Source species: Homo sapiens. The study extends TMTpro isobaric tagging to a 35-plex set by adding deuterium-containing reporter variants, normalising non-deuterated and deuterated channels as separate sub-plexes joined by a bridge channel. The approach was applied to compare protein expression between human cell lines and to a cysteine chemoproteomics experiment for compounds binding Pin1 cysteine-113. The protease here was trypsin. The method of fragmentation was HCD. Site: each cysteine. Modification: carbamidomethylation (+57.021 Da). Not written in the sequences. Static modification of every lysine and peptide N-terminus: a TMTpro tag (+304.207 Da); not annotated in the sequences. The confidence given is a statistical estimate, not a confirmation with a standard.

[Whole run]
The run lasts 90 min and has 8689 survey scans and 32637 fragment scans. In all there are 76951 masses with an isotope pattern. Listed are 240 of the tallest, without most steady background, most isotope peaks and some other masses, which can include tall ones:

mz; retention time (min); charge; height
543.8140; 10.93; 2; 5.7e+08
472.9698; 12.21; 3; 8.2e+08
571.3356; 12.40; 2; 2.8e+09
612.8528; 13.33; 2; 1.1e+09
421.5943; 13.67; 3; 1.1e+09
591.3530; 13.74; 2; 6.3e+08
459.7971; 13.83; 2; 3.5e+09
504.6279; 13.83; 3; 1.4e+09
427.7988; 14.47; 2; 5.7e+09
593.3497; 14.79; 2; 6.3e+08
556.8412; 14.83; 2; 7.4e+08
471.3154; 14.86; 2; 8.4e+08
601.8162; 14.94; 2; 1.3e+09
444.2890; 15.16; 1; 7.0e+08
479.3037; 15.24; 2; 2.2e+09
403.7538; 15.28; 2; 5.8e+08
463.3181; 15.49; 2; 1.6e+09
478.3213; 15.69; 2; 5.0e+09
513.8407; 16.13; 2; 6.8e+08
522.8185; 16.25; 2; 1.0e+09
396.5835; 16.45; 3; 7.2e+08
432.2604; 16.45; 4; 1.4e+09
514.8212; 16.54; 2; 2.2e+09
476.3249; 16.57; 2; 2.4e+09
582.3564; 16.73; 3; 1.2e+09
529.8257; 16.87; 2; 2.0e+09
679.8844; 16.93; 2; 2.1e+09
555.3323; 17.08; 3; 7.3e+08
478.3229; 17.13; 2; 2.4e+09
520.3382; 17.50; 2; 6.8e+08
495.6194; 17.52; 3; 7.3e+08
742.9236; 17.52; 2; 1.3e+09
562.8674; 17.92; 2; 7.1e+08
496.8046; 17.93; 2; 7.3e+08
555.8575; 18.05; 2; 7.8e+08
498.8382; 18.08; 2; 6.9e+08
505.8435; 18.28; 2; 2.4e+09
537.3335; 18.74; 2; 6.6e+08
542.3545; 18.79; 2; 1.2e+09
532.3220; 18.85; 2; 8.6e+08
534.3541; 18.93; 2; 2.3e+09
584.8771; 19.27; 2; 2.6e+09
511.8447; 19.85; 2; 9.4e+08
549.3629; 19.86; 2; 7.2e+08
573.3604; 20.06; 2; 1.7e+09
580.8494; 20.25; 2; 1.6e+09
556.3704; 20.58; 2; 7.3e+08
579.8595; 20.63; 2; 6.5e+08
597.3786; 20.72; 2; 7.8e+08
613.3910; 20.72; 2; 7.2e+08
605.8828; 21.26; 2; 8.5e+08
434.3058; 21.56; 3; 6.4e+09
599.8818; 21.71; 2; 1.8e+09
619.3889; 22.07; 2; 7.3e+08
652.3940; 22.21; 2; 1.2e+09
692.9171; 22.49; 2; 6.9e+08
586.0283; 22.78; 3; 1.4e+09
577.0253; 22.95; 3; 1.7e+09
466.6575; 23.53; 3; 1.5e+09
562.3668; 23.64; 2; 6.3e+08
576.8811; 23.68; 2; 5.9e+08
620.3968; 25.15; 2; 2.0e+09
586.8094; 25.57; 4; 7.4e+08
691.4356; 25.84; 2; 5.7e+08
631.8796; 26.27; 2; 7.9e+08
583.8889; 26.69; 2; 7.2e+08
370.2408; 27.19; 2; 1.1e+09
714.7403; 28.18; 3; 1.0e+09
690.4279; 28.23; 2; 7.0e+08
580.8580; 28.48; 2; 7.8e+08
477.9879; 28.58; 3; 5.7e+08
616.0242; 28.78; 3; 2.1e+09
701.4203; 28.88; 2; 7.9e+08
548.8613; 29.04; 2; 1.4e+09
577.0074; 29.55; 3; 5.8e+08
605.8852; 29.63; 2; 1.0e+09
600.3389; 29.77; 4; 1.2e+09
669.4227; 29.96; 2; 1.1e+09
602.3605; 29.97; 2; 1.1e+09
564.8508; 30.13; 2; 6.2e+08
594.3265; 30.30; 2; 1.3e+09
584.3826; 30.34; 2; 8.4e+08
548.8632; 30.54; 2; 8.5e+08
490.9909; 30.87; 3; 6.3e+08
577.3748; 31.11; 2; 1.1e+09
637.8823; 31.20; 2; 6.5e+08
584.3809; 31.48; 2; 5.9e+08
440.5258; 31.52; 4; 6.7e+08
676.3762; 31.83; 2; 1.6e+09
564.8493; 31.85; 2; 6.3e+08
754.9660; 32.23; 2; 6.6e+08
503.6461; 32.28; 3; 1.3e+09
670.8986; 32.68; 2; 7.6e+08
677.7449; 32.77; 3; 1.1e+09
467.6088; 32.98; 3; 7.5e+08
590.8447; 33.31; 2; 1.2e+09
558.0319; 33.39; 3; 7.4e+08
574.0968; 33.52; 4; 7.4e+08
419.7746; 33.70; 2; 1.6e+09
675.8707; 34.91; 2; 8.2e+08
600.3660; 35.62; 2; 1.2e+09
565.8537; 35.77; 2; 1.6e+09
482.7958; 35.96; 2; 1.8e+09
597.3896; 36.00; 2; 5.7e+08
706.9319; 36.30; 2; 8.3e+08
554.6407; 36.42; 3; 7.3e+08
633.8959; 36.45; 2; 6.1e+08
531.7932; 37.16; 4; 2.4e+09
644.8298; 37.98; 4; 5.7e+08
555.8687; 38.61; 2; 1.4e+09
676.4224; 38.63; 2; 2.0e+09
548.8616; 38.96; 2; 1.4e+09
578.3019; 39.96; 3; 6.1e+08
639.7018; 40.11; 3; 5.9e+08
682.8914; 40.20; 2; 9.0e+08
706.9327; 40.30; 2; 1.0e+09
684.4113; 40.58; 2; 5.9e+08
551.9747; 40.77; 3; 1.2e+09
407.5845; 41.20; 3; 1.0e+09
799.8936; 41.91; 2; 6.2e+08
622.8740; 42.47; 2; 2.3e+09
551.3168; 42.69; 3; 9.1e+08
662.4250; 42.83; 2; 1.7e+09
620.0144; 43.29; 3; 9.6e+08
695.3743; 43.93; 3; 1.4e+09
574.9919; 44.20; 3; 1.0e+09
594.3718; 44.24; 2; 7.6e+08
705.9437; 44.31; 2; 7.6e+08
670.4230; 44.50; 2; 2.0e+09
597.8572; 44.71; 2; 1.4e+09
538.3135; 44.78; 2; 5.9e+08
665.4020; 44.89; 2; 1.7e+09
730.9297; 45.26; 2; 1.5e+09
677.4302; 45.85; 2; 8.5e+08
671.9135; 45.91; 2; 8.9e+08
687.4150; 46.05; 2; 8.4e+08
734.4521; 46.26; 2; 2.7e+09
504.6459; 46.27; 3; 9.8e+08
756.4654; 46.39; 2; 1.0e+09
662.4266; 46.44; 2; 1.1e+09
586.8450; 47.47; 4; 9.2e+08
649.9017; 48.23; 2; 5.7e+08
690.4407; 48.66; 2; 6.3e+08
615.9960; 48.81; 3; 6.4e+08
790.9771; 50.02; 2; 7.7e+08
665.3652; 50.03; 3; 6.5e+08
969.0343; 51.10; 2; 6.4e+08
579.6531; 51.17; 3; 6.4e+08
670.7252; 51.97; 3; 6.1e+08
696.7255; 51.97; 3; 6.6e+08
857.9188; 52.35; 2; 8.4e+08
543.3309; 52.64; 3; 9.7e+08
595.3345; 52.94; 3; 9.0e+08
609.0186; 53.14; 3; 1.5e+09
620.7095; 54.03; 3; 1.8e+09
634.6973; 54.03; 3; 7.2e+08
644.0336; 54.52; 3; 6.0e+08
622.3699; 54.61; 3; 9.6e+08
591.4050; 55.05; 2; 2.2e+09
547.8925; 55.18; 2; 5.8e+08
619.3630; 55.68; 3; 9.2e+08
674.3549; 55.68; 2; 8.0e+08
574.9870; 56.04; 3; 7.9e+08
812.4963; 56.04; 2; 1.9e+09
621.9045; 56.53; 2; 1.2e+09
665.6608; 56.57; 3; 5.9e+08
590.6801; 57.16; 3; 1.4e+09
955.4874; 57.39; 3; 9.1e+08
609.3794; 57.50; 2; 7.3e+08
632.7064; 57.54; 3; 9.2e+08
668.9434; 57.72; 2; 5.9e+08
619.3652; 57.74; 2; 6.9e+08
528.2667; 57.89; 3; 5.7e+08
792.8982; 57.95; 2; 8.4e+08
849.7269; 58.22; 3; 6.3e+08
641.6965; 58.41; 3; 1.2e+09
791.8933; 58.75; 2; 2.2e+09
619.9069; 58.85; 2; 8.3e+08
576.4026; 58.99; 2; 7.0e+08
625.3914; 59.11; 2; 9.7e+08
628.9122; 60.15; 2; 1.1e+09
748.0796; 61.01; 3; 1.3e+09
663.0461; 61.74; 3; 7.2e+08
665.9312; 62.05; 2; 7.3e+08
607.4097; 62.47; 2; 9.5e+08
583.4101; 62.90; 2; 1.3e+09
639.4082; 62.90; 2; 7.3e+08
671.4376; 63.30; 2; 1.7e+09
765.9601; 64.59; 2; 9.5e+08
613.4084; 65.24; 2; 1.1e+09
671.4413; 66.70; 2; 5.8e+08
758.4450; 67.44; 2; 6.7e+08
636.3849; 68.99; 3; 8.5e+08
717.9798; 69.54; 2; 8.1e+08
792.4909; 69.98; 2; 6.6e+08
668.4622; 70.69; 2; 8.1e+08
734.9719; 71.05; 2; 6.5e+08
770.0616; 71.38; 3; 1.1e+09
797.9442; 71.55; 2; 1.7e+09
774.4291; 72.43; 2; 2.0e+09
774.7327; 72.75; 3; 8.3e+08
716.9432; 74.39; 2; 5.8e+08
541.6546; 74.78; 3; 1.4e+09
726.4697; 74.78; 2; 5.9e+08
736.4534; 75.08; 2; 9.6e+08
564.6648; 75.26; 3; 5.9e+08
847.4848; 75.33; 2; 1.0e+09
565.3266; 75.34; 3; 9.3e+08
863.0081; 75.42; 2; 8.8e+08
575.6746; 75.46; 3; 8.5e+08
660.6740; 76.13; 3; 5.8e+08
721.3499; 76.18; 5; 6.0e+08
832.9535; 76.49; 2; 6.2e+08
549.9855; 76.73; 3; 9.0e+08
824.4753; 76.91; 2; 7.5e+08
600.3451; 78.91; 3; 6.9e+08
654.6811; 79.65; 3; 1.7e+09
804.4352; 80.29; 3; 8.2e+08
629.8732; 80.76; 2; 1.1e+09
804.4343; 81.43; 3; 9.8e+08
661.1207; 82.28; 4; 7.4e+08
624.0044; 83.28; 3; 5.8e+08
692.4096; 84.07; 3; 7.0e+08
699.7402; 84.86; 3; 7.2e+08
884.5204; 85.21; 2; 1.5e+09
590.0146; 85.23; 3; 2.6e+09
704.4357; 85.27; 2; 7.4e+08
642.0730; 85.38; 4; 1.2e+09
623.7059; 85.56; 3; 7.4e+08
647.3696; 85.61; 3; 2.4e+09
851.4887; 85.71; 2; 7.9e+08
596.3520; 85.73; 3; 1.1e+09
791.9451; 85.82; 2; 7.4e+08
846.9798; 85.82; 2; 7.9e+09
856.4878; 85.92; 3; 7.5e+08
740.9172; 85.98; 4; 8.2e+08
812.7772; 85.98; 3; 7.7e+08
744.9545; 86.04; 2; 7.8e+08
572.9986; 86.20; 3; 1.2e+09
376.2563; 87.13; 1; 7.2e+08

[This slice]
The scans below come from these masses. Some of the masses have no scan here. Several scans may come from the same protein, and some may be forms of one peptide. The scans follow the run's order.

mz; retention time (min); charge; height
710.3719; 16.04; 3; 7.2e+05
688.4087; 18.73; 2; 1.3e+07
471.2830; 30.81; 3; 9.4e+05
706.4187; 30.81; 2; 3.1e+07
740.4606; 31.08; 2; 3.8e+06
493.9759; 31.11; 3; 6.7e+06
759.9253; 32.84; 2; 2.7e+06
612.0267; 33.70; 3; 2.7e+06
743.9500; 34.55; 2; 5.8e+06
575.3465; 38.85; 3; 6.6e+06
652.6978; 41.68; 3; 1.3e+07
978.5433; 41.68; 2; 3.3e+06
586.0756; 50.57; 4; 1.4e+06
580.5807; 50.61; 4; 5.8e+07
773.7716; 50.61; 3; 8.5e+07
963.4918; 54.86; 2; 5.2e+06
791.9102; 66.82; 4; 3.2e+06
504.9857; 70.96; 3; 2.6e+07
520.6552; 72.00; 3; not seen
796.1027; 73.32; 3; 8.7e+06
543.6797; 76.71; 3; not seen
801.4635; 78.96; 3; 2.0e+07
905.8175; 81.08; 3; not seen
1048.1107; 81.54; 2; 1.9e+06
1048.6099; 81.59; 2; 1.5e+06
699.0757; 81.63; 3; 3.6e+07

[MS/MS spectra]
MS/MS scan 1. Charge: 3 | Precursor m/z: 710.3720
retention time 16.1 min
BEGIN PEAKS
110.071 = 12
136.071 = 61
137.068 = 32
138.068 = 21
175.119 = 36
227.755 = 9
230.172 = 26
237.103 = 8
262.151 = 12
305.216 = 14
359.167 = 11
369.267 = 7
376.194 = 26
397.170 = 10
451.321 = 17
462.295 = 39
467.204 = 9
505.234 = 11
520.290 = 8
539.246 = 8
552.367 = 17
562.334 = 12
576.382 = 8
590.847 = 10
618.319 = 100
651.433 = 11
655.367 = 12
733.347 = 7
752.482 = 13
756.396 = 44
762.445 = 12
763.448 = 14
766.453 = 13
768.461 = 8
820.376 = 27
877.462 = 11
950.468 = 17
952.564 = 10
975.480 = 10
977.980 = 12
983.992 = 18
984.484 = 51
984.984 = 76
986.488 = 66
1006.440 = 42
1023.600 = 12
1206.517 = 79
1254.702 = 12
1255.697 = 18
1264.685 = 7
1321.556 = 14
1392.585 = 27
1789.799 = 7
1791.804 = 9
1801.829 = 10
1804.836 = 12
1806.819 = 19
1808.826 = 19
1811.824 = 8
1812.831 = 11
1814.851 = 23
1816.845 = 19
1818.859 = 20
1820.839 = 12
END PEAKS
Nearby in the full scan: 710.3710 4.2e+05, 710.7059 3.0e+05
Possible sequences:
1. KADAEGESDLENSR, confident, 99%
Protein: Talin-1 (TLN1, Q9Y490)
Matched peaks: 175.119 is y(1), 262.151 is y(2), 376.194 is y(3), 505.234 is y(4), 618.319 is y(5), 733.347 is y(6), 820.376 is y(7), 1006.440 is y(9), 1206.517 is y(11), 1321.556 is y(12), 1392.585 is y(13), 369.267 is b(1)^2, 462.295 is b(3)^2, 562.334 is b(5)^2, 590.847 is b(6)^2, 655.367 is b(7)^2, 756.396 is b(9)^2, 877.462 is b(11)^2, 977.980 is b(13)^2, 359.167 is y(3)-NH3, 305.216 is cleaved tag

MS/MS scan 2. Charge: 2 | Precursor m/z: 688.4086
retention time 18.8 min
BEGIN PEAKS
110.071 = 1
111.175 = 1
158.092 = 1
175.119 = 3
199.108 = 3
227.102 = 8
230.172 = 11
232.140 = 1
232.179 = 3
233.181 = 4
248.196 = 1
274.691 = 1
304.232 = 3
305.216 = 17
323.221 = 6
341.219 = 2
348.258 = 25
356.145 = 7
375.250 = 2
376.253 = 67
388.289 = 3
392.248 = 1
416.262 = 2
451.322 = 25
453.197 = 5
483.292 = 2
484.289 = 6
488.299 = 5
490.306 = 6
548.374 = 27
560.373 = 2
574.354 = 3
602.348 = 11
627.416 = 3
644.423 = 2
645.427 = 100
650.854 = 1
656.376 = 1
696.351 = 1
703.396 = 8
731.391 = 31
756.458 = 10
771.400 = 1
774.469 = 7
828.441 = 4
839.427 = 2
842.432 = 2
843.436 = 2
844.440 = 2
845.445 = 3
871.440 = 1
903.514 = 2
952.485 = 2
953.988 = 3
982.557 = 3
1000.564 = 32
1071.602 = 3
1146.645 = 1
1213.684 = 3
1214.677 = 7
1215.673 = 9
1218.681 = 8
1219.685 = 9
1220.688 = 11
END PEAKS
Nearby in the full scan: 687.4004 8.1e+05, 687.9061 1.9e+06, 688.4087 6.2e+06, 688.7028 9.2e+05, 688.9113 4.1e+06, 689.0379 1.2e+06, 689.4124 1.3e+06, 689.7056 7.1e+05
Possible sequences:
1. APEEPPK, confident, 99%
Protein: UPF0690 protein C1orf52 (C1orf52, Q8N6N3)
Matched peaks: 451.322 is y(1), 548.374 is y(2), 645.427 is y(3), 774.469 is y(4), 903.514 is y(5), 1000.564 is y(6), 376.253 is b(1), 602.348 is b(3), 731.391 is b(4), 828.441 is b(5), 627.416 is y(3)-H2O, 756.458 is y(4)-H2O, 982.557 is y(6)-H2O, 348.258 is a(1), 574.354 is a(3), 703.396 is a(4), 199.108 is internal-PE-CO, 227.102 is internal-PE, 356.145 is internal-PEE, 453.197 is internal-PEEP, 305.216 is cleaved tag

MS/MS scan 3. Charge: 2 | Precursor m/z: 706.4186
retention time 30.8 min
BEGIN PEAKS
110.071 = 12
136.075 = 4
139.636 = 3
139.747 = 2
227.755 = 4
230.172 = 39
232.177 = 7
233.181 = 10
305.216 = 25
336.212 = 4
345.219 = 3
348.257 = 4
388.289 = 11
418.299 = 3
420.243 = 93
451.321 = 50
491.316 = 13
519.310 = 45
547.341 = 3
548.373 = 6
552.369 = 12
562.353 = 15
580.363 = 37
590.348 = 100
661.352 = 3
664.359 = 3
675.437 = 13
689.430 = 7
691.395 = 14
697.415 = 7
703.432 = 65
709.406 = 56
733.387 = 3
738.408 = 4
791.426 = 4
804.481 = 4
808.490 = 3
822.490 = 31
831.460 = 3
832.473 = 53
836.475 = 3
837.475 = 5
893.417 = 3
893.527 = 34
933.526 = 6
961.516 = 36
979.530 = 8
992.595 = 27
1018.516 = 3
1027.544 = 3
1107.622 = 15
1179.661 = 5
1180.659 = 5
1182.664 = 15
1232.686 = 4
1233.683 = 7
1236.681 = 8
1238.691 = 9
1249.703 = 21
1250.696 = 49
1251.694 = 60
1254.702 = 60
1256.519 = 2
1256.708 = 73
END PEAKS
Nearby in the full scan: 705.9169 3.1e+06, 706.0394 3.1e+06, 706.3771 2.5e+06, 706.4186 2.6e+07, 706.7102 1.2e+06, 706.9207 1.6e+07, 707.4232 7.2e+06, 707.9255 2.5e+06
Possible sequences:
1. DVAIEEK, confident, 99%
Protein: Sperm-associated antigen 5 (SPAG5, Q96R06)
Matched peaks: 451.321 is y(1), 580.363 is y(2), 709.406 is y(3), 822.490 is y(4), 893.527 is y(5), 992.595 is y(6), 420.243 is b(1), 519.310 is b(2), 590.348 is b(3), 703.432 is b(4), 832.473 is b(5), 961.516 is b(6), 691.395 is y(3)-H2O, 804.481 is y(4)-H2O, 491.316 is a(2), 562.353 is a(3), 675.437 is a(4), 933.526 is a(6), 697.415 is precursor-H2O^2, 305.216 is cleaved tag

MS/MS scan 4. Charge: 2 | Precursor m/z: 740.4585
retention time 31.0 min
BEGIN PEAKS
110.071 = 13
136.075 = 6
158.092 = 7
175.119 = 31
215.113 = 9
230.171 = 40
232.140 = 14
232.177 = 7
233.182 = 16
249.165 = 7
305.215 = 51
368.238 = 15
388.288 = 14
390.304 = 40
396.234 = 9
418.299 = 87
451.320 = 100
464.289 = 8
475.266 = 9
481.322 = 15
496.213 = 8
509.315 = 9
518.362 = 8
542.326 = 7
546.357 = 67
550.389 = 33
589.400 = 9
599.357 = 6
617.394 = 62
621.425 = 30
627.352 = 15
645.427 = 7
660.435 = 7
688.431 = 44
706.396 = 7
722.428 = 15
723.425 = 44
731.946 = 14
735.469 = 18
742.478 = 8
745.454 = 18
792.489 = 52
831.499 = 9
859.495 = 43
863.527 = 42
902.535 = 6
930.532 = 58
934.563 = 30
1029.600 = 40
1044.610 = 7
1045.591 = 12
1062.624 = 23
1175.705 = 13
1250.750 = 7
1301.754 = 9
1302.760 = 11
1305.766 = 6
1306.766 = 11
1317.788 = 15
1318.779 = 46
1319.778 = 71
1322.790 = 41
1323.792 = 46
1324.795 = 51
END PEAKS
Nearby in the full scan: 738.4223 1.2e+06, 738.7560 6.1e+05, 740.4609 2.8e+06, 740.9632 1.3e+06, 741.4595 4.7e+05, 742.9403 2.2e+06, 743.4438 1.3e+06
Possible sequences:
1. LQAAGNAVK, confident, 99%
Protein: Talin-1 (TLN1, Q9Y490) (or a close relative)
Matched peaks: 451.320 is y(1), 550.389 is y(2), 621.425 is y(3), 735.469 is y(4), 368.238 is y(4)^2, 792.489 is y(5), 863.527 is y(6), 934.563 is y(7), 1062.624 is y(8), 418.299 is b(1), 546.357 is b(2), 617.394 is b(3), 688.431 is b(4), 745.454 is b(5), 859.495 is b(6), 930.532 is b(7), 1029.600 is b(8), 1045.591 is y(8)-NH3, 390.304 is a(1), 518.362 is a(2), 589.400 is a(3), 660.435 is a(4), 831.499 is a(6), 902.535 is a(7), 731.946 is precursor-NH3^2, 305.215 is cleaved tag

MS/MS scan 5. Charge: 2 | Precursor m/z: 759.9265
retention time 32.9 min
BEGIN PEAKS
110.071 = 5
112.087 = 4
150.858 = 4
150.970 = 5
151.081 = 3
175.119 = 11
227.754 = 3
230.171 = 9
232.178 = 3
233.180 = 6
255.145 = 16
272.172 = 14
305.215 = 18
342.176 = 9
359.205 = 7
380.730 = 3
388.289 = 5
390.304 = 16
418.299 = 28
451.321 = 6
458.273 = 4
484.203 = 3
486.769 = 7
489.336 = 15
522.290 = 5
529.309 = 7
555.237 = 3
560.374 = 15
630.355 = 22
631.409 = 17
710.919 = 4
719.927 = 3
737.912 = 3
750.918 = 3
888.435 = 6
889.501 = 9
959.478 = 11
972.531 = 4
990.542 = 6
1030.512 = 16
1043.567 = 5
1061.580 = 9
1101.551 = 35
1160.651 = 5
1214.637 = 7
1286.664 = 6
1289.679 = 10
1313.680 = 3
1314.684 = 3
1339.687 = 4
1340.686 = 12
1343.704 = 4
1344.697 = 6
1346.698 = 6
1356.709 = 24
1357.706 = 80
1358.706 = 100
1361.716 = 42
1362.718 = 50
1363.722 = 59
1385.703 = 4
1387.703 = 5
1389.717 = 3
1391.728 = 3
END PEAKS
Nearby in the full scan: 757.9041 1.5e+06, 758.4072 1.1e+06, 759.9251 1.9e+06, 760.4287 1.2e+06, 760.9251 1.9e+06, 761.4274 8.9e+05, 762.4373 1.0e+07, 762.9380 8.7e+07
Possible sequences:
1. LAAAEETAVSPR, confident, 99%
Protein: Protein PAXX (PAXX, Q9BUH6)
Matched peaks: 175.119 is y(1), 272.172 is y(2), 359.205 is y(3), 458.273 is y(4), 529.309 is y(5), 630.355 is y(6), 888.435 is y(8), 959.478 is y(9), 1030.512 is y(10), 1101.551 is y(11), 418.299 is b(1), 489.336 is b(2), 560.374 is b(3), 631.409 is b(4), 889.501 is b(6), 990.542 is b(7), 1061.580 is b(8), 1160.651 is b(9), 255.145 is y(2)-NH3, 342.176 is y(3)-NH3, 972.531 is b(7)-H2O, 1043.567 is b(8)-H2O, 390.304 is a(1), 750.918 is precursor-H2O^2, 112.087 is imm. R-NH3, 305.215 is cleaved tag

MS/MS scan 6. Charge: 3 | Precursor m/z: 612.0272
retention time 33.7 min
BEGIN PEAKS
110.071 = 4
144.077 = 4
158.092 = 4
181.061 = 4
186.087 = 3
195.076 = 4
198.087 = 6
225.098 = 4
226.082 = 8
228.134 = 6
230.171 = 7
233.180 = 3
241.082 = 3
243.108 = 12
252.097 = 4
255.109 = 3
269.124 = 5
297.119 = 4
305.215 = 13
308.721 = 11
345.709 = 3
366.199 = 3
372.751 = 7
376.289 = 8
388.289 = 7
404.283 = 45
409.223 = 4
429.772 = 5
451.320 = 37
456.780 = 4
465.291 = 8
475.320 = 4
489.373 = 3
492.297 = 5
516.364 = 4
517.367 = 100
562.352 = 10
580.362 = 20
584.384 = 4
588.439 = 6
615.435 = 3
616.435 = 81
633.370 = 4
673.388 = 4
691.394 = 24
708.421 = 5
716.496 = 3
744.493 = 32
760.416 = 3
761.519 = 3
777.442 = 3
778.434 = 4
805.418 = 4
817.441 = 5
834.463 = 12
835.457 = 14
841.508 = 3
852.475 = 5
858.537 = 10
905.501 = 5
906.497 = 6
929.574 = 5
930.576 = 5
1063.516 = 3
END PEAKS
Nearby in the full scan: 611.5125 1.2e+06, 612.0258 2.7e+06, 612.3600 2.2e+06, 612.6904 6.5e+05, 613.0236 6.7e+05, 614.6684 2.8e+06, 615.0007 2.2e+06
Possible sequences: unassigned

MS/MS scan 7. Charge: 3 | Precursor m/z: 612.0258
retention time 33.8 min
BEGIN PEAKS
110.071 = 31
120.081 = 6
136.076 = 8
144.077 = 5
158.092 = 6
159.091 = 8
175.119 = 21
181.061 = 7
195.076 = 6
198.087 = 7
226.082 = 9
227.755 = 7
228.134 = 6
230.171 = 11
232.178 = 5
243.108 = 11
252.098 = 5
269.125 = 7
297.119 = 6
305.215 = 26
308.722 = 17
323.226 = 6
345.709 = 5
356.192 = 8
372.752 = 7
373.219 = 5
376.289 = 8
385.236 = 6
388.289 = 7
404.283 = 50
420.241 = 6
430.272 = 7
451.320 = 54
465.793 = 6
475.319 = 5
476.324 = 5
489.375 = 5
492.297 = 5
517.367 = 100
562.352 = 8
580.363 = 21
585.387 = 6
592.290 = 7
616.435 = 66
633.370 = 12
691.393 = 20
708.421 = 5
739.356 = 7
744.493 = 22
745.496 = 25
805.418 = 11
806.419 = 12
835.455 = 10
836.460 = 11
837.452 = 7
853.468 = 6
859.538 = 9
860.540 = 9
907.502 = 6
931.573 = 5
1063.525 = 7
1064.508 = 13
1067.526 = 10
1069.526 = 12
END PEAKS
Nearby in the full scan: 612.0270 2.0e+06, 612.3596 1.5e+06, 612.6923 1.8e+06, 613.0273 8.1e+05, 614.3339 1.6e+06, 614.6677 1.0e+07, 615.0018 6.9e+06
Possible sequences: unknown

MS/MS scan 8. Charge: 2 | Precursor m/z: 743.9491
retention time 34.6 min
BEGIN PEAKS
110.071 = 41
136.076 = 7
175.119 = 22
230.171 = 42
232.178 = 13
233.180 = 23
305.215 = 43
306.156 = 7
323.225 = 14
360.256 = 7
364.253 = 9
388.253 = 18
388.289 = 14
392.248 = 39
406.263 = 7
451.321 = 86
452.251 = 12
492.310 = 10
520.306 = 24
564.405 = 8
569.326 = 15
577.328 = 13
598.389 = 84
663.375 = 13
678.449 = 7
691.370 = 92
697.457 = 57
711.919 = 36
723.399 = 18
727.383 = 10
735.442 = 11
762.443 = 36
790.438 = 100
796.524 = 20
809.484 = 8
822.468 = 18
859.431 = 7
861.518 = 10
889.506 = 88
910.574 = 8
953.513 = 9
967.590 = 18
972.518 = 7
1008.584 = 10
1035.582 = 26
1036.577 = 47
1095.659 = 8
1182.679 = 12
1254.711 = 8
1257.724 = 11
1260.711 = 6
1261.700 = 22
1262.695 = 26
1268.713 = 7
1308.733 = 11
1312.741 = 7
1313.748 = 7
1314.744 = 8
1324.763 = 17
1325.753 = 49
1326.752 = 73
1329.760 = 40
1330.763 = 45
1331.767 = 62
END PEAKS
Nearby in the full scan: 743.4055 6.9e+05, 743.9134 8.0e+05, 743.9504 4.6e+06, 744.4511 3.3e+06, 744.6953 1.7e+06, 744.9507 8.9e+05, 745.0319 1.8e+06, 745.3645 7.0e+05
Possible sequences:
1. SQGNVVFK, confident, 99%
Protein: Small ribosomal subunit protein mS25 (MRPS25, P82663)
Matched peaks: 451.321 is y(1), 598.389 is y(2), 697.457 is y(3), 796.524 is y(4), 910.574 is y(5), 967.590 is y(6), 1095.659 is y(7), 392.248 is b(1), 520.306 is b(2), 577.328 is b(3), 691.370 is b(4), 790.438 is b(5), 889.506 is b(6), 1036.577 is b(7), 364.253 is a(1), 492.310 is a(2), 663.375 is a(4), 762.443 is a(5), 861.518 is a(6), 1008.584 is a(7), 735.442 is precursor-NH3^2, 305.215 is cleaved tag

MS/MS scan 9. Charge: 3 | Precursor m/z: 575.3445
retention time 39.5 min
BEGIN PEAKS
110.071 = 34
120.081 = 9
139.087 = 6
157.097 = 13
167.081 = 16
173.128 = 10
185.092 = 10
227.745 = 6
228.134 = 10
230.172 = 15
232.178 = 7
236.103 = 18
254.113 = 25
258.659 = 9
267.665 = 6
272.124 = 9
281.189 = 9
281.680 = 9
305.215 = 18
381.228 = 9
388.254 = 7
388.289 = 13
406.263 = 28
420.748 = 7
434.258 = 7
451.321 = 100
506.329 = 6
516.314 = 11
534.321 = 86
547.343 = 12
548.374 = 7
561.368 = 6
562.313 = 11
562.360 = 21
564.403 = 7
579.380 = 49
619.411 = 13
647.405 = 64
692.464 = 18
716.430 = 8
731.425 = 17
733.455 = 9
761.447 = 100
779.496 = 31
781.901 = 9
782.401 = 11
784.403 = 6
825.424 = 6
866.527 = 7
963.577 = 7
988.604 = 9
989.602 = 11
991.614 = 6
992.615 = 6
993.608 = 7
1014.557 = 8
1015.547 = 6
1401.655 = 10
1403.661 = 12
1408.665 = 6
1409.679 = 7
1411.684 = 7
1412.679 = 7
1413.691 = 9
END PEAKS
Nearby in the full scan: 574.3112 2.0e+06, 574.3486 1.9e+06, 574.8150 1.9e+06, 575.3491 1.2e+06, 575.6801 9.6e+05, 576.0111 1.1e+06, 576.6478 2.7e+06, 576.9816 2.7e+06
Possible sequences:
1. TQLNPSSLQK, confident, 99%
Protein: MAP/microtubule affinity-regulating kinase 4 (MARK4, Q96L34)
Matched peaks: 451.321 is y(1), 579.380 is y(2), 692.464 is y(3), 779.496 is y(4), 866.527 is y(5), 963.577 is y(6), 406.263 is b(1), 534.321 is b(2), 647.405 is b(3), 761.447 is b(4), 561.368 is y(2)-H2O, 281.680 is y(2)-NH3^2, 516.314 is b(2)-H2O, 1014.557 is b(7)-H2O, 1015.547 is b(7)-NH3, 506.329 is a(2), 619.411 is a(3), 733.455 is a(4), 157.097 is internal-PS-CO, 167.081 is internal-PS-H2O, 185.092 is internal-PS, 228.134 is internal-LN, 254.113 is internal-PSS-H2O, 272.124 is internal-PSS, 305.215 is cleaved tag

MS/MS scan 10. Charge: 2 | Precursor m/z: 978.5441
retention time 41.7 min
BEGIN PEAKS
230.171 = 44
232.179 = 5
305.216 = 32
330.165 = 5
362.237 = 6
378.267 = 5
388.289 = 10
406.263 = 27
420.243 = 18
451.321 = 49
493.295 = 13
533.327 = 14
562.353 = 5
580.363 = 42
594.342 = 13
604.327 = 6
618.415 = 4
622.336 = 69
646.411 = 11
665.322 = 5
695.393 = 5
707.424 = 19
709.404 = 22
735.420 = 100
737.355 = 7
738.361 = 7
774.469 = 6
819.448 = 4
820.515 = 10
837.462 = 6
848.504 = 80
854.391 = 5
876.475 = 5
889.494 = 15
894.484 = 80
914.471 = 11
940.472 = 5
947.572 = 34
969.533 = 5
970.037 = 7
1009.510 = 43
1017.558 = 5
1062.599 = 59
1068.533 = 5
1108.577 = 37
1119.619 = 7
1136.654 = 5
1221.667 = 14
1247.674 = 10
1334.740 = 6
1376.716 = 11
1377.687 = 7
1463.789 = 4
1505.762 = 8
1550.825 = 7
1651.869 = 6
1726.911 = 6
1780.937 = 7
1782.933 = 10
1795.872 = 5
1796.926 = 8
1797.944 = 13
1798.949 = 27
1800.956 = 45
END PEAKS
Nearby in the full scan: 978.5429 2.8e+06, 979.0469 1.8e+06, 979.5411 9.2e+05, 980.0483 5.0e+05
Possible sequences:
1. TSELIVDGQEEK, confident, 99%
Protein: Sodium-dependent neutral amino acid transporter B(0)AT2 (SLC6A15, Q9H2J7)
Matched peaks: 451.321 is y(1), 580.363 is y(2), 709.404 is y(3), 837.462 is y(4), 894.484 is y(5), 1009.510 is y(6), 1108.577 is y(7), 1221.667 is y(8), 1334.740 is y(9), 1463.789 is y(10), 1550.825 is y(11), 406.263 is b(1), 493.295 is b(2), 622.336 is b(3), 735.420 is b(4), 848.504 is b(5), 947.572 is b(6), 1062.599 is b(7), 1119.619 is b(8), 1247.674 is b(9), 1376.716 is b(10), 1505.762 is b(11), 562.353 is y(2)-H2O, 819.448 is y(4)-H2O, 876.475 is y(5)-H2O, 604.327 is b(3)-H2O, 378.267 is a(1), 594.342 is a(3), 707.424 is a(4), 820.515 is a(5), 969.533 is precursor-H2O^2, 970.037 is precursor-NH3^2, 330.165 is internal-SEL, 305.216 is cleaved tag

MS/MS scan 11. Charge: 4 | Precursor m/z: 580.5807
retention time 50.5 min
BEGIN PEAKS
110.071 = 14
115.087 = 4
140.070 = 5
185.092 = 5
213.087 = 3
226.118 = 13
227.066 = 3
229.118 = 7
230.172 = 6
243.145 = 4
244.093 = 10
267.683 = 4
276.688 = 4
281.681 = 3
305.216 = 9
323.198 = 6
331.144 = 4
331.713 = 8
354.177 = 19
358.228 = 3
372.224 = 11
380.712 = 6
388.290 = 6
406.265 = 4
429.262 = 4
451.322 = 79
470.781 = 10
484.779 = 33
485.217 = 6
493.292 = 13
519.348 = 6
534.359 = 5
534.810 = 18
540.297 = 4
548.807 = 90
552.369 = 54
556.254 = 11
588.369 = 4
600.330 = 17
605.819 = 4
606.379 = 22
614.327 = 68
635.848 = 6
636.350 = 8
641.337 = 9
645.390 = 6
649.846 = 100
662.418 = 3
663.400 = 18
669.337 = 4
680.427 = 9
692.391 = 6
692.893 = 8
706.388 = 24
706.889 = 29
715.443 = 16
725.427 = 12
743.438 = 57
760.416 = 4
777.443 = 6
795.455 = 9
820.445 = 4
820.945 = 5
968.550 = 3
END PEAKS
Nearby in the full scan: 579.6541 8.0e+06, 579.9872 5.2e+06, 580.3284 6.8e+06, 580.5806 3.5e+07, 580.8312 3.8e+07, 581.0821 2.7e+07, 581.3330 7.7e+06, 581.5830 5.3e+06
Possible sequences:
1. TLSHPQQMALLDQTK, confident, 99%
Protein: Talin-1 (TLN1, Q9Y490)
Matched peaks: 451.322 is y(1), 552.369 is y(2), 276.688 is y(2)^2, 680.427 is y(3), 795.455 is y(4), 406.265 is b(1), 519.348 is b(2), 606.379 is b(3), 743.438 is b(4), 372.224 is b(4)^2, 968.550 is b(6), 484.779 is b(6)^2, 548.807 is b(7)^2, 614.327 is b(8)^2, 649.846 is b(9)^2, 706.388 is b(10)^2, 820.445 is b(12)^2, 534.359 is y(2)-H2O, 267.683 is y(2)-H2O^2, 662.418 is y(3)-H2O, 663.400 is y(3)-NH3, 331.713 is y(3)-H2O^2, 777.443 is y(4)-H2O, 588.369 is b(3)-H2O, 725.427 is b(4)-H2O, 540.297 is b(7)-NH3^2, 605.819 is b(8)-NH3^2, 641.337 is b(9)-NH3^2, 715.443 is a(4), 226.118 is internal-PQ, 229.118 is internal-LD, 244.093 is internal-DQ, 331.144 is internal-QMA, 354.177 is internal-PQQ, 485.217 is internal-PQQM, 556.254 is internal-PQQMA, 669.337 is internal-PQQMAL, 110.071 is imm. H, 305.216 is cleaved tag, 706.889 is b(10)^2+i, 820.945 is b(12)^2+i

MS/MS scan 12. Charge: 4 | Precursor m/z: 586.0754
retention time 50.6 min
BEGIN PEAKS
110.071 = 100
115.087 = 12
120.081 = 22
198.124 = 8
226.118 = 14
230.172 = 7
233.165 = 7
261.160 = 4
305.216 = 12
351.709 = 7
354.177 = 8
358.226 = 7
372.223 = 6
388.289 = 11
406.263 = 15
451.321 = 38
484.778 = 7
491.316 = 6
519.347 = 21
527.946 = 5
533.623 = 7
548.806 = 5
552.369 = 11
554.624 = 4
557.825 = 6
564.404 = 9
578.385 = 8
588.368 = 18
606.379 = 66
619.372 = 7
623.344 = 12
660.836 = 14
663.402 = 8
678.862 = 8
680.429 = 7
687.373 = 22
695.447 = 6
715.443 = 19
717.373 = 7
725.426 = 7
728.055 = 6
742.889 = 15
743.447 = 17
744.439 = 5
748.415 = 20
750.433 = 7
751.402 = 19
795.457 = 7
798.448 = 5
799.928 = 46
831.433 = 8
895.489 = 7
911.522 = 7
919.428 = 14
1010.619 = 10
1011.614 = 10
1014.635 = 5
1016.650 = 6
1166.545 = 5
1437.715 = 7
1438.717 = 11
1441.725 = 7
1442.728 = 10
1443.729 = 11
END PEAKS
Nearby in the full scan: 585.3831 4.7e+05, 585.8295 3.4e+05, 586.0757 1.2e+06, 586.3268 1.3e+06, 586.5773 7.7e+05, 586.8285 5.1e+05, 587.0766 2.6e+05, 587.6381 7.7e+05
Possible sequences: no confident match

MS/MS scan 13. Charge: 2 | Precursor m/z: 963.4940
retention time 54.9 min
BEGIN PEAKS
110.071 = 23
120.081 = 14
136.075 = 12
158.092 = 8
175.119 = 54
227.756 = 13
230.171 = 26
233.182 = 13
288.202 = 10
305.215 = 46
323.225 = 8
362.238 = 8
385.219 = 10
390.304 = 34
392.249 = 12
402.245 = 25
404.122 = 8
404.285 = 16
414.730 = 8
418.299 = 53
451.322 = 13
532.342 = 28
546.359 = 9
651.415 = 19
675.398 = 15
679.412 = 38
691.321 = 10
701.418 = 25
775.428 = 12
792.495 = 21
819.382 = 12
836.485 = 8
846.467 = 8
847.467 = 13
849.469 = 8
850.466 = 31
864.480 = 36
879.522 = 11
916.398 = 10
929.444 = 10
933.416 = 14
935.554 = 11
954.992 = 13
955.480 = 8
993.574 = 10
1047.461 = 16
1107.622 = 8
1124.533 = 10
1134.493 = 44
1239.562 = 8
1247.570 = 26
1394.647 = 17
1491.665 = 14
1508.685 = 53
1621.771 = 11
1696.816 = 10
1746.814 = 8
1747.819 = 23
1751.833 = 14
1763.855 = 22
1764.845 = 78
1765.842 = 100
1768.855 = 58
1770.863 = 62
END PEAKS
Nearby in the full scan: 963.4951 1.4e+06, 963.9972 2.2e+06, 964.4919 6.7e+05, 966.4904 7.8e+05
Possible sequences:
1. INFLSNNQCENIR, confident, 99%
Protein: Origin recognition complex subunit 3 (ORC3, Q9UBD5)
Matched peaks: 175.119 is y(1), 288.202 is y(2), 402.245 is y(3), 691.321 is y(5), 819.382 is y(6), 933.416 is y(7), 1047.461 is y(8), 1134.493 is y(9), 1247.570 is y(10), 1394.647 is y(11), 1508.685 is y(12), 418.299 is b(1), 532.342 is b(2), 679.412 is b(3), 792.495 is b(4), 879.522 is b(5), 993.574 is b(6), 1107.622 is b(7), 158.092 is y(1)-NH3, 385.219 is y(3)-NH3, 916.398 is y(7)-NH3, 1491.665 is y(12)-NH3, 1621.771 is b(11)-NH3, 390.304 is a(1), 651.415 is a(3), 954.992 is precursor-NH3^2, 404.122 is internal-CEN, 120.081 is imm. F, 305.215 is cleaved tag

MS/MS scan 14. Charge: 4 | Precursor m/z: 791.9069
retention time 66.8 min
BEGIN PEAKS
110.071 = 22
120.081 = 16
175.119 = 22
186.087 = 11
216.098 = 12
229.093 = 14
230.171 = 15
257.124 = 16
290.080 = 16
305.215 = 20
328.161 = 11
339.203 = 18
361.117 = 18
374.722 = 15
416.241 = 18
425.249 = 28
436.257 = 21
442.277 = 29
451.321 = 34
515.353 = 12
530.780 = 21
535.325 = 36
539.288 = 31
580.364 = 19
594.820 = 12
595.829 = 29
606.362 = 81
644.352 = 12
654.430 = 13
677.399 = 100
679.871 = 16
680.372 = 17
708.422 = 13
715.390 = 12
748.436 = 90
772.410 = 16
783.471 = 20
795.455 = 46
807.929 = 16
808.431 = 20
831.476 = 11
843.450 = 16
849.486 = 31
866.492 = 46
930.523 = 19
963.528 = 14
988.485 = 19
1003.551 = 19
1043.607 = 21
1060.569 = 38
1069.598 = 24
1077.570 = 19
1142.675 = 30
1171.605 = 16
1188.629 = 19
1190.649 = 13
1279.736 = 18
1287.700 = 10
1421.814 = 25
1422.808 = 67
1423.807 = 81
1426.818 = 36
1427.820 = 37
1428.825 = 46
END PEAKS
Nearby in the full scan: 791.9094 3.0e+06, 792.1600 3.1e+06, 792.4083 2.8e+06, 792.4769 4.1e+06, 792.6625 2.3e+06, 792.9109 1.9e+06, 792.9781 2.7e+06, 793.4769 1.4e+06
Possible sequences:
1. MVAAATNNLCEAANAAVQGHASQEK, confident, 99%
Protein: Talin-1 (TLN1, Q9Y490)
Matched peaks: 451.321 is y(1), 580.364 is y(2), 708.422 is y(3), 795.455 is y(4), 866.492 is y(5), 1003.551 is y(6), 1060.569 is y(7), 1188.629 is y(8), 594.820 is y(8)^2, 1287.700 is y(9), 644.352 is y(9)^2, 679.871 is y(10)^2, 715.390 is y(11)^2, 772.410 is y(12)^2, 807.929 is y(13)^2, 843.450 is y(14)^2, 436.257 is b(1), 535.325 is b(2), 606.362 is b(3), 677.399 is b(4), 748.436 is b(5), 849.486 is b(6), 963.528 is b(7), 1077.570 is b(8), 1190.649 is b(9), 1171.605 is y(8)-NH3, 831.476 is b(6)-H2O, 186.087 is internal-AN, 216.098 is internal-TN, 229.093 is internal-NN, 257.124 is internal-AAN, 290.080 is internal-CE, 328.161 is internal-AANA, 361.117 is internal-CEA, 110.071 is imm. H, 305.215 is cleaved tag, 680.372 is y(10)^2+i, 808.431 is y(13)^2+i

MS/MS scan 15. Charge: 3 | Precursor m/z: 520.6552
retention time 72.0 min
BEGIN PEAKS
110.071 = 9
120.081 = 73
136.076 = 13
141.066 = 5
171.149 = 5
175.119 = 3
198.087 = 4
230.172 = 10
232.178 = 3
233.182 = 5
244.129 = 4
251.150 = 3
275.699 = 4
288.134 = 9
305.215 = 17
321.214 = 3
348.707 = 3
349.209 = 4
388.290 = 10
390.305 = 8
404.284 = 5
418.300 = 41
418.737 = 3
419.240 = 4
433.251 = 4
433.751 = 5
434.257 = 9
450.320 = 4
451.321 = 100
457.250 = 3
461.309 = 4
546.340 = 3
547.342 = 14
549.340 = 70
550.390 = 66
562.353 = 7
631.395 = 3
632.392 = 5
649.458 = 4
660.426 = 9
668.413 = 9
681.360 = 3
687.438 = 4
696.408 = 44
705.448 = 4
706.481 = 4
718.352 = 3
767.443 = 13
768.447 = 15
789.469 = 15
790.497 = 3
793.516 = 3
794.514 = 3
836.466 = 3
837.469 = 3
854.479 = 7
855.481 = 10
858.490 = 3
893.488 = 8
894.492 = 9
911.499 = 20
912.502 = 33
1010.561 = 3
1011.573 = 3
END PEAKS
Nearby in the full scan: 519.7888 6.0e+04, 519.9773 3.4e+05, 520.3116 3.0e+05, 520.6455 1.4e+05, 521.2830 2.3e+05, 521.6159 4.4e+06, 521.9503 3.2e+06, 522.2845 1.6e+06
Possible sequences:
1. LMFASGVVK, confident, 99%
Protein: Lipase maturation factor 2 (LMF2, Q9BU23)
Matched peaks: 451.321 is y(1), 550.390 is y(2), 275.699 is y(2)^2, 649.458 is y(3), 706.481 is y(4), 793.516 is y(5), 418.300 is b(1), 549.340 is b(2), 696.408 is b(3), 767.443 is b(4), 854.479 is b(5), 911.499 is b(6), 1010.561 is b(7), 836.466 is b(5)-H2O, 893.488 is b(6)-H2O, 390.305 is a(1), 668.413 is a(3), 244.129 is internal-SGV, 120.081 is imm. F, 305.215 is cleaved tag, 894.492 is b(6)-H2O+i

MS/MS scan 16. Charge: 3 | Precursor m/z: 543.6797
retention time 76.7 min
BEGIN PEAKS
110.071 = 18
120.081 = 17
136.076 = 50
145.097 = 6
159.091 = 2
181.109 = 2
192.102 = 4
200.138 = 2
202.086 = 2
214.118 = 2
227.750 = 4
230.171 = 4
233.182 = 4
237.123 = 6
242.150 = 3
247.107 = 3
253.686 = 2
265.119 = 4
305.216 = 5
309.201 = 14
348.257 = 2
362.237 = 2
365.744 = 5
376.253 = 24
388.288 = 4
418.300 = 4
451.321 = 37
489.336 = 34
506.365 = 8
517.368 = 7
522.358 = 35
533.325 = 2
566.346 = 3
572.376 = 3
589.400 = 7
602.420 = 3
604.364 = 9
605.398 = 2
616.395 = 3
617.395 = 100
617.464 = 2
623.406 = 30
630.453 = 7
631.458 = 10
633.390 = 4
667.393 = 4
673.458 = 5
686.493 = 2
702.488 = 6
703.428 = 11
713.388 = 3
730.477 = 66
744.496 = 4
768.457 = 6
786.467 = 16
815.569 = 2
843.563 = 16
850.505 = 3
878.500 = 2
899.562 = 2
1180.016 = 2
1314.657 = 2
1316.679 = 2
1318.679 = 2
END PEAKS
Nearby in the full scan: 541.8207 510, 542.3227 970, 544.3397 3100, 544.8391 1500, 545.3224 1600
Possible sequences:
1. ALQLLYTAK, confident, 99%
Protein: Talin-1 (TLN1, Q9Y490)
Matched peaks: 451.321 is y(1), 522.358 is y(2), 623.406 is y(3), 786.467 is y(4), 899.562 is y(5), 376.253 is b(1), 489.336 is b(2), 617.395 is b(3), 730.477 is b(4), 843.563 is b(5), 605.398 is y(3)-H2O, 768.457 is y(4)-H2O, 348.257 is a(1), 589.400 is a(3), 702.488 is a(4), 815.569 is a(5), 237.123 is internal-YT-CO, 242.150 is internal-LQ, 247.107 is internal-YT-H2O, 265.119 is internal-YT, 136.076 is imm. Y, 305.216 is cleaved tag

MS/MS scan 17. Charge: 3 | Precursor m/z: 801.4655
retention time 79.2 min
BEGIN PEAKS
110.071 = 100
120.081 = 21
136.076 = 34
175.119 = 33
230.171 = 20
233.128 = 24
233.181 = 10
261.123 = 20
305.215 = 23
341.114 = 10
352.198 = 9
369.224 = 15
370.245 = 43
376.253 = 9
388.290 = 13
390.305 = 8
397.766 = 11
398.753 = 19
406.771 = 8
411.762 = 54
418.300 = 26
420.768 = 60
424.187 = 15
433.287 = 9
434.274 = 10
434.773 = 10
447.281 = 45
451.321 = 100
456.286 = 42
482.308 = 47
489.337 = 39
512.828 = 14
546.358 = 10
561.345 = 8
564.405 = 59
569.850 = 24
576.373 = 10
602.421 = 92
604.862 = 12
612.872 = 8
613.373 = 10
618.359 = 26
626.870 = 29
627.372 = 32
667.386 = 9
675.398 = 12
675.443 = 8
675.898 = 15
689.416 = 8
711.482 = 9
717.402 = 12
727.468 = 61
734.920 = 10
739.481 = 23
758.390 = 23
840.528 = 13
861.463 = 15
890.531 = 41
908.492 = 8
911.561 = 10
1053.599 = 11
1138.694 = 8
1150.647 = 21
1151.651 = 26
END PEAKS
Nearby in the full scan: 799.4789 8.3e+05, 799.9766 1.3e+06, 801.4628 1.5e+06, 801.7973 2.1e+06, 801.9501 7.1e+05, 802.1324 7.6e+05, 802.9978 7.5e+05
Possible sequences:
1. IALHTALNNPYYYLK, confident, 99%
Protein: Origin recognition complex subunit 3 (ORC3, Q9UBD5)
Matched peaks: 451.321 is y(1), 564.405 is y(2), 727.468 is y(3), 890.531 is y(4), 1053.599 is y(5), 1150.647 is y(6), 418.300 is b(1), 489.337 is b(2), 602.421 is b(3), 739.481 is b(4), 370.245 is b(4)^2, 840.528 is b(5), 420.768 is b(5)^2, 911.561 is b(6), 456.286 is b(6)^2, 512.828 is b(7)^2, 1138.694 is b(8), 569.850 is b(8)^2, 626.870 is b(9)^2, 675.398 is b(10)^2, 411.762 is b(5)-H2O^2, 447.281 is b(6)-H2O^2, 618.359 is b(9)-NH3^2, 390.305 is a(1), 711.482 is a(4), 233.128 is internal-PY-CO, 261.123 is internal-PY, 352.198 is internal-LHT, 424.187 is internal-PYY, 110.071 is imm. H, 136.076 is imm. Y, 305.215 is cleaved tag, 627.372 is b(9)^2+i, 675.898 is b(10)^2+i, 1151.651 is y(6)+i

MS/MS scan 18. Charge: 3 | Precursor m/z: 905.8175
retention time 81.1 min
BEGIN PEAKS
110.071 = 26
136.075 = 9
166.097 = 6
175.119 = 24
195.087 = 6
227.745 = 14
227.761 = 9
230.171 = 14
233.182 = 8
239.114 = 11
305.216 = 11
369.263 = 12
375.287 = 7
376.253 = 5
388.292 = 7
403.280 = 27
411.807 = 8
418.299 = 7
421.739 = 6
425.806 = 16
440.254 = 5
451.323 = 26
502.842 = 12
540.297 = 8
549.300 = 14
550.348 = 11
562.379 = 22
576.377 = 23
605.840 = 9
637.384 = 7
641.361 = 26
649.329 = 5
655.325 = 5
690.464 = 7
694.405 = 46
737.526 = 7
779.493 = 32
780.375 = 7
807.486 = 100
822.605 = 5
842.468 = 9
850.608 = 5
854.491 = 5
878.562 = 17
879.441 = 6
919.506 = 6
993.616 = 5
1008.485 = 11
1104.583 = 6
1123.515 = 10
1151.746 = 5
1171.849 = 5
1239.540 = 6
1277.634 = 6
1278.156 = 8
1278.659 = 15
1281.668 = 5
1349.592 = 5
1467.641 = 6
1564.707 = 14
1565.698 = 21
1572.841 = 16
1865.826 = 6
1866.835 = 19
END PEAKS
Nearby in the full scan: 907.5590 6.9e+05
Possible sequences:
1. KLPGFPTQDDEVMMLTER, confident, 99%
Protein: Probable ATP-dependent RNA helicase DDX47 (DDX47, Q9H0S4)
Matched peaks: 175.119 is y(1), 649.329 is y(5), 780.375 is y(6), 879.441 is y(7), 1008.485 is y(8), 1123.515 is y(9), 1467.641 is y(12), 1564.707 is y(13), 1865.826 is y(16), 737.526 is b(1), 369.263 is b(1)^2, 850.608 is b(2), 425.806 is b(2)^2, 502.842 is b(4)^2, 1151.746 is b(5), 576.377 is b(5)^2, 854.491 is b(10)^2, 1349.592 is y(11)-NH3, 822.605 is a(2), 305.216 is cleaved tag, 1565.698 is y(13)+i

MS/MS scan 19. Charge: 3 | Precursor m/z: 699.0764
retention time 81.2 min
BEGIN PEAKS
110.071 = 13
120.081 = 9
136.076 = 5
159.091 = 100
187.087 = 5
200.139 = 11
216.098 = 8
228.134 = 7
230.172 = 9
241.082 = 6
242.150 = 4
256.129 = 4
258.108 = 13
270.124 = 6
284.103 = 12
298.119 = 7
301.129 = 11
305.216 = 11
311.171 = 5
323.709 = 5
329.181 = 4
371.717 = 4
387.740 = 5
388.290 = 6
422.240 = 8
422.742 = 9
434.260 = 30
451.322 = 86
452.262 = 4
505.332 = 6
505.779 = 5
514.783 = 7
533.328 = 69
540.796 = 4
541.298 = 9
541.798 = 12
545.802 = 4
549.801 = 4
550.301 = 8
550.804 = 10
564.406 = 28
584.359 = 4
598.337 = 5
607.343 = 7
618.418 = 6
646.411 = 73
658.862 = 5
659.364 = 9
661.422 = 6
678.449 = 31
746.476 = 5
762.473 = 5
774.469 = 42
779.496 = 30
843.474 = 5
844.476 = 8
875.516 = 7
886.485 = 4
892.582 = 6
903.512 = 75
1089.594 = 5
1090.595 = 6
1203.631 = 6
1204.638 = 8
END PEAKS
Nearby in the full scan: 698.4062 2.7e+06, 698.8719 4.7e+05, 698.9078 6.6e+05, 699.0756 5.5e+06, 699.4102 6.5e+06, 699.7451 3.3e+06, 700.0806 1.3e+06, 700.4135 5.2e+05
Possible sequences:
1. EVIQEWNLTNIK, confident, 99%
Protein: Talin-1 (TLN1, Q9Y490)
Matched peaks: 451.322 is y(1), 564.406 is y(2), 678.449 is y(3), 779.496 is y(4), 892.582 is y(5), 434.260 is b(1), 533.328 is b(2), 646.411 is b(3), 774.469 is b(4), 903.512 is b(5), 1089.594 is b(6), 1203.631 is b(7), 661.422 is y(3)-NH3, 762.473 is y(4)-NH3, 886.485 is b(5)-NH3, 505.332 is a(2), 618.418 is a(3), 746.476 is a(4), 875.516 is a(5), 200.139 is internal-NL-CO, 216.098 is internal-TN, 228.134 is internal-NL, 242.150 is internal-IQ, 258.108 is internal-QE, 301.129 is internal-WN, 311.171 is internal-NLT-H2O, 329.181 is internal-NLT, 159.091 is imm. W, 305.216 is cleaved tag, 1090.595 is b(6)+i, 1204.638 is b(7)+i

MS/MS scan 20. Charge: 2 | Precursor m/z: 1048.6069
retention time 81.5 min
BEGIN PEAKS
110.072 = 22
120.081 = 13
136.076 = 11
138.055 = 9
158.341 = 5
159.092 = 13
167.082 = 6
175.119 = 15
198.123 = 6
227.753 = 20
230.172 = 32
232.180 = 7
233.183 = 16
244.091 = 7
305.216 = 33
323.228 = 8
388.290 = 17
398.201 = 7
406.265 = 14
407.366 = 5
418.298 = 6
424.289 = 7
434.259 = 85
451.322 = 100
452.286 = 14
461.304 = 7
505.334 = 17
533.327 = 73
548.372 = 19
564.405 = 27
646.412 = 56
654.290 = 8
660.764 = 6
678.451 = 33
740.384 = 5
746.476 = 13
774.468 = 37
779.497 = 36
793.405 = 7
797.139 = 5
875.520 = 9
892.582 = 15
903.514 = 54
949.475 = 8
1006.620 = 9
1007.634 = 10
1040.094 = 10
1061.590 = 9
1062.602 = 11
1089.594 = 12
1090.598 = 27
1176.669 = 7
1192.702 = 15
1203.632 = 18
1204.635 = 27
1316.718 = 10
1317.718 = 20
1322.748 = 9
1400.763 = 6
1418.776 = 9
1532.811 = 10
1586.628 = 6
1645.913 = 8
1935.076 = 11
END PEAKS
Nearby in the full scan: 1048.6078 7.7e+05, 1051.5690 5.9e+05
Possible sequences:
1. EVIQEWNLTNIK selected as M+1, confident, 99%
Protein: Talin-1 (TLN1, Q9Y490)
Matched peaks: 451.322 is y(1), 564.405 is y(2), 678.451 is y(3), 779.497 is y(4), 892.582 is y(5), 1006.620 is y(6), 1192.702 is y(7), 434.259 is b(1), 533.327 is b(2), 646.412 is b(3), 774.468 is b(4), 903.514 is b(5), 1089.594 is b(6), 1203.632 is b(7), 1316.718 is b(8), 1400.763 is b(9)-NH3, 406.265 is a(1), 505.334 is a(2), 746.476 is a(4), 875.520 is a(5), 159.092 is imm. W, 305.216 is cleaved tag, 1090.598 is b(6)+i, 1204.635 is b(7)+i, 1317.718 is b(8)+i

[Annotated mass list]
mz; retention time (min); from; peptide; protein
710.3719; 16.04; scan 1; KADAEGESDLENSR; TLN1
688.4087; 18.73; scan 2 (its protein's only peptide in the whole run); APEEPPK; C1orf52 (rests on one peptide)
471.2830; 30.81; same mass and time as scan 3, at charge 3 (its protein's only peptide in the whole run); DVAIEEK; SPAG5 (rests on one peptide)
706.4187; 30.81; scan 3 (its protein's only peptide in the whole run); DVAIEEK; SPAG5 (rests on one peptide)
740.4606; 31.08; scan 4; LQAAGNAVK; TLN1 (or a close relative)
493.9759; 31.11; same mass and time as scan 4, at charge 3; LQAAGNAVK; TLN1 (or a close relative)
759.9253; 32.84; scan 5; LAAAEETAVSPR; PAXX
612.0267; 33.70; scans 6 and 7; unknown; -
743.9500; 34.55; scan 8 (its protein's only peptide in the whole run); SQGNVVFK; MRPS25 (rests on one peptide)
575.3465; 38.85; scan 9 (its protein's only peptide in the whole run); TQLNPSSLQK; MARK4 (rests on one peptide)
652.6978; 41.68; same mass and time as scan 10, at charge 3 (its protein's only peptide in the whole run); TSELIVDGQEEK; SLC6A15 (rests on one peptide)
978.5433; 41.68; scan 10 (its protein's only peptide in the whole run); TSELIVDGQEEK; SLC6A15 (rests on one peptide)
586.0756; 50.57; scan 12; unknown; -
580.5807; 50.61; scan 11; TLSHPQQMALLDQTK; TLN1
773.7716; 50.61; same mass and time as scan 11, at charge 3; TLSHPQQMALLDQTK; TLN1
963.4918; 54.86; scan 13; INFLSNNQCENIR; ORC3
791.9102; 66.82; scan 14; MVAAATNNLCEAANAAVQGHASQEK; TLN1
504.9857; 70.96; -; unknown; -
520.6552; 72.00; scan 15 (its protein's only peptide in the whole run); LMFASGVVK; LMF2 (rests on one peptide)
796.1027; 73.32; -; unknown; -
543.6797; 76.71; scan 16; ALQLLYTAK; TLN1
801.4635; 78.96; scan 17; IALHTALNNPYYYLK; ORC3
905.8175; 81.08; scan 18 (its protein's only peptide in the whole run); KLPGFPTQDDEVMMLTER; DDX47 (rests on one peptide)
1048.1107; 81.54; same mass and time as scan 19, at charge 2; EVIQEWNLTNIK; TLN1
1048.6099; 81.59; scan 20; EVIQEWNLTNIK selected as M+1; TLN1
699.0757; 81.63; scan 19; EVIQEWNLTNIK; TLN1

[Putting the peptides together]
- Scans 1, 4, 11, 14, 16, 19 and 20: 6 peptides of Talin-1 (TLN1, Q9Y490). These scans cover residues 346-357, 841-854, 1752-1766, 1772-1780, 2399-2423 and 2456-2464 of its 2541 residues. 1 of the peptides could also come from a close relative.
- Scans 13 and 17: 2 peptides of Origin recognition complex subunit 3 (ORC3, Q9UBD5). These scans cover residues 355-367 and 597-611 of its 711 residues.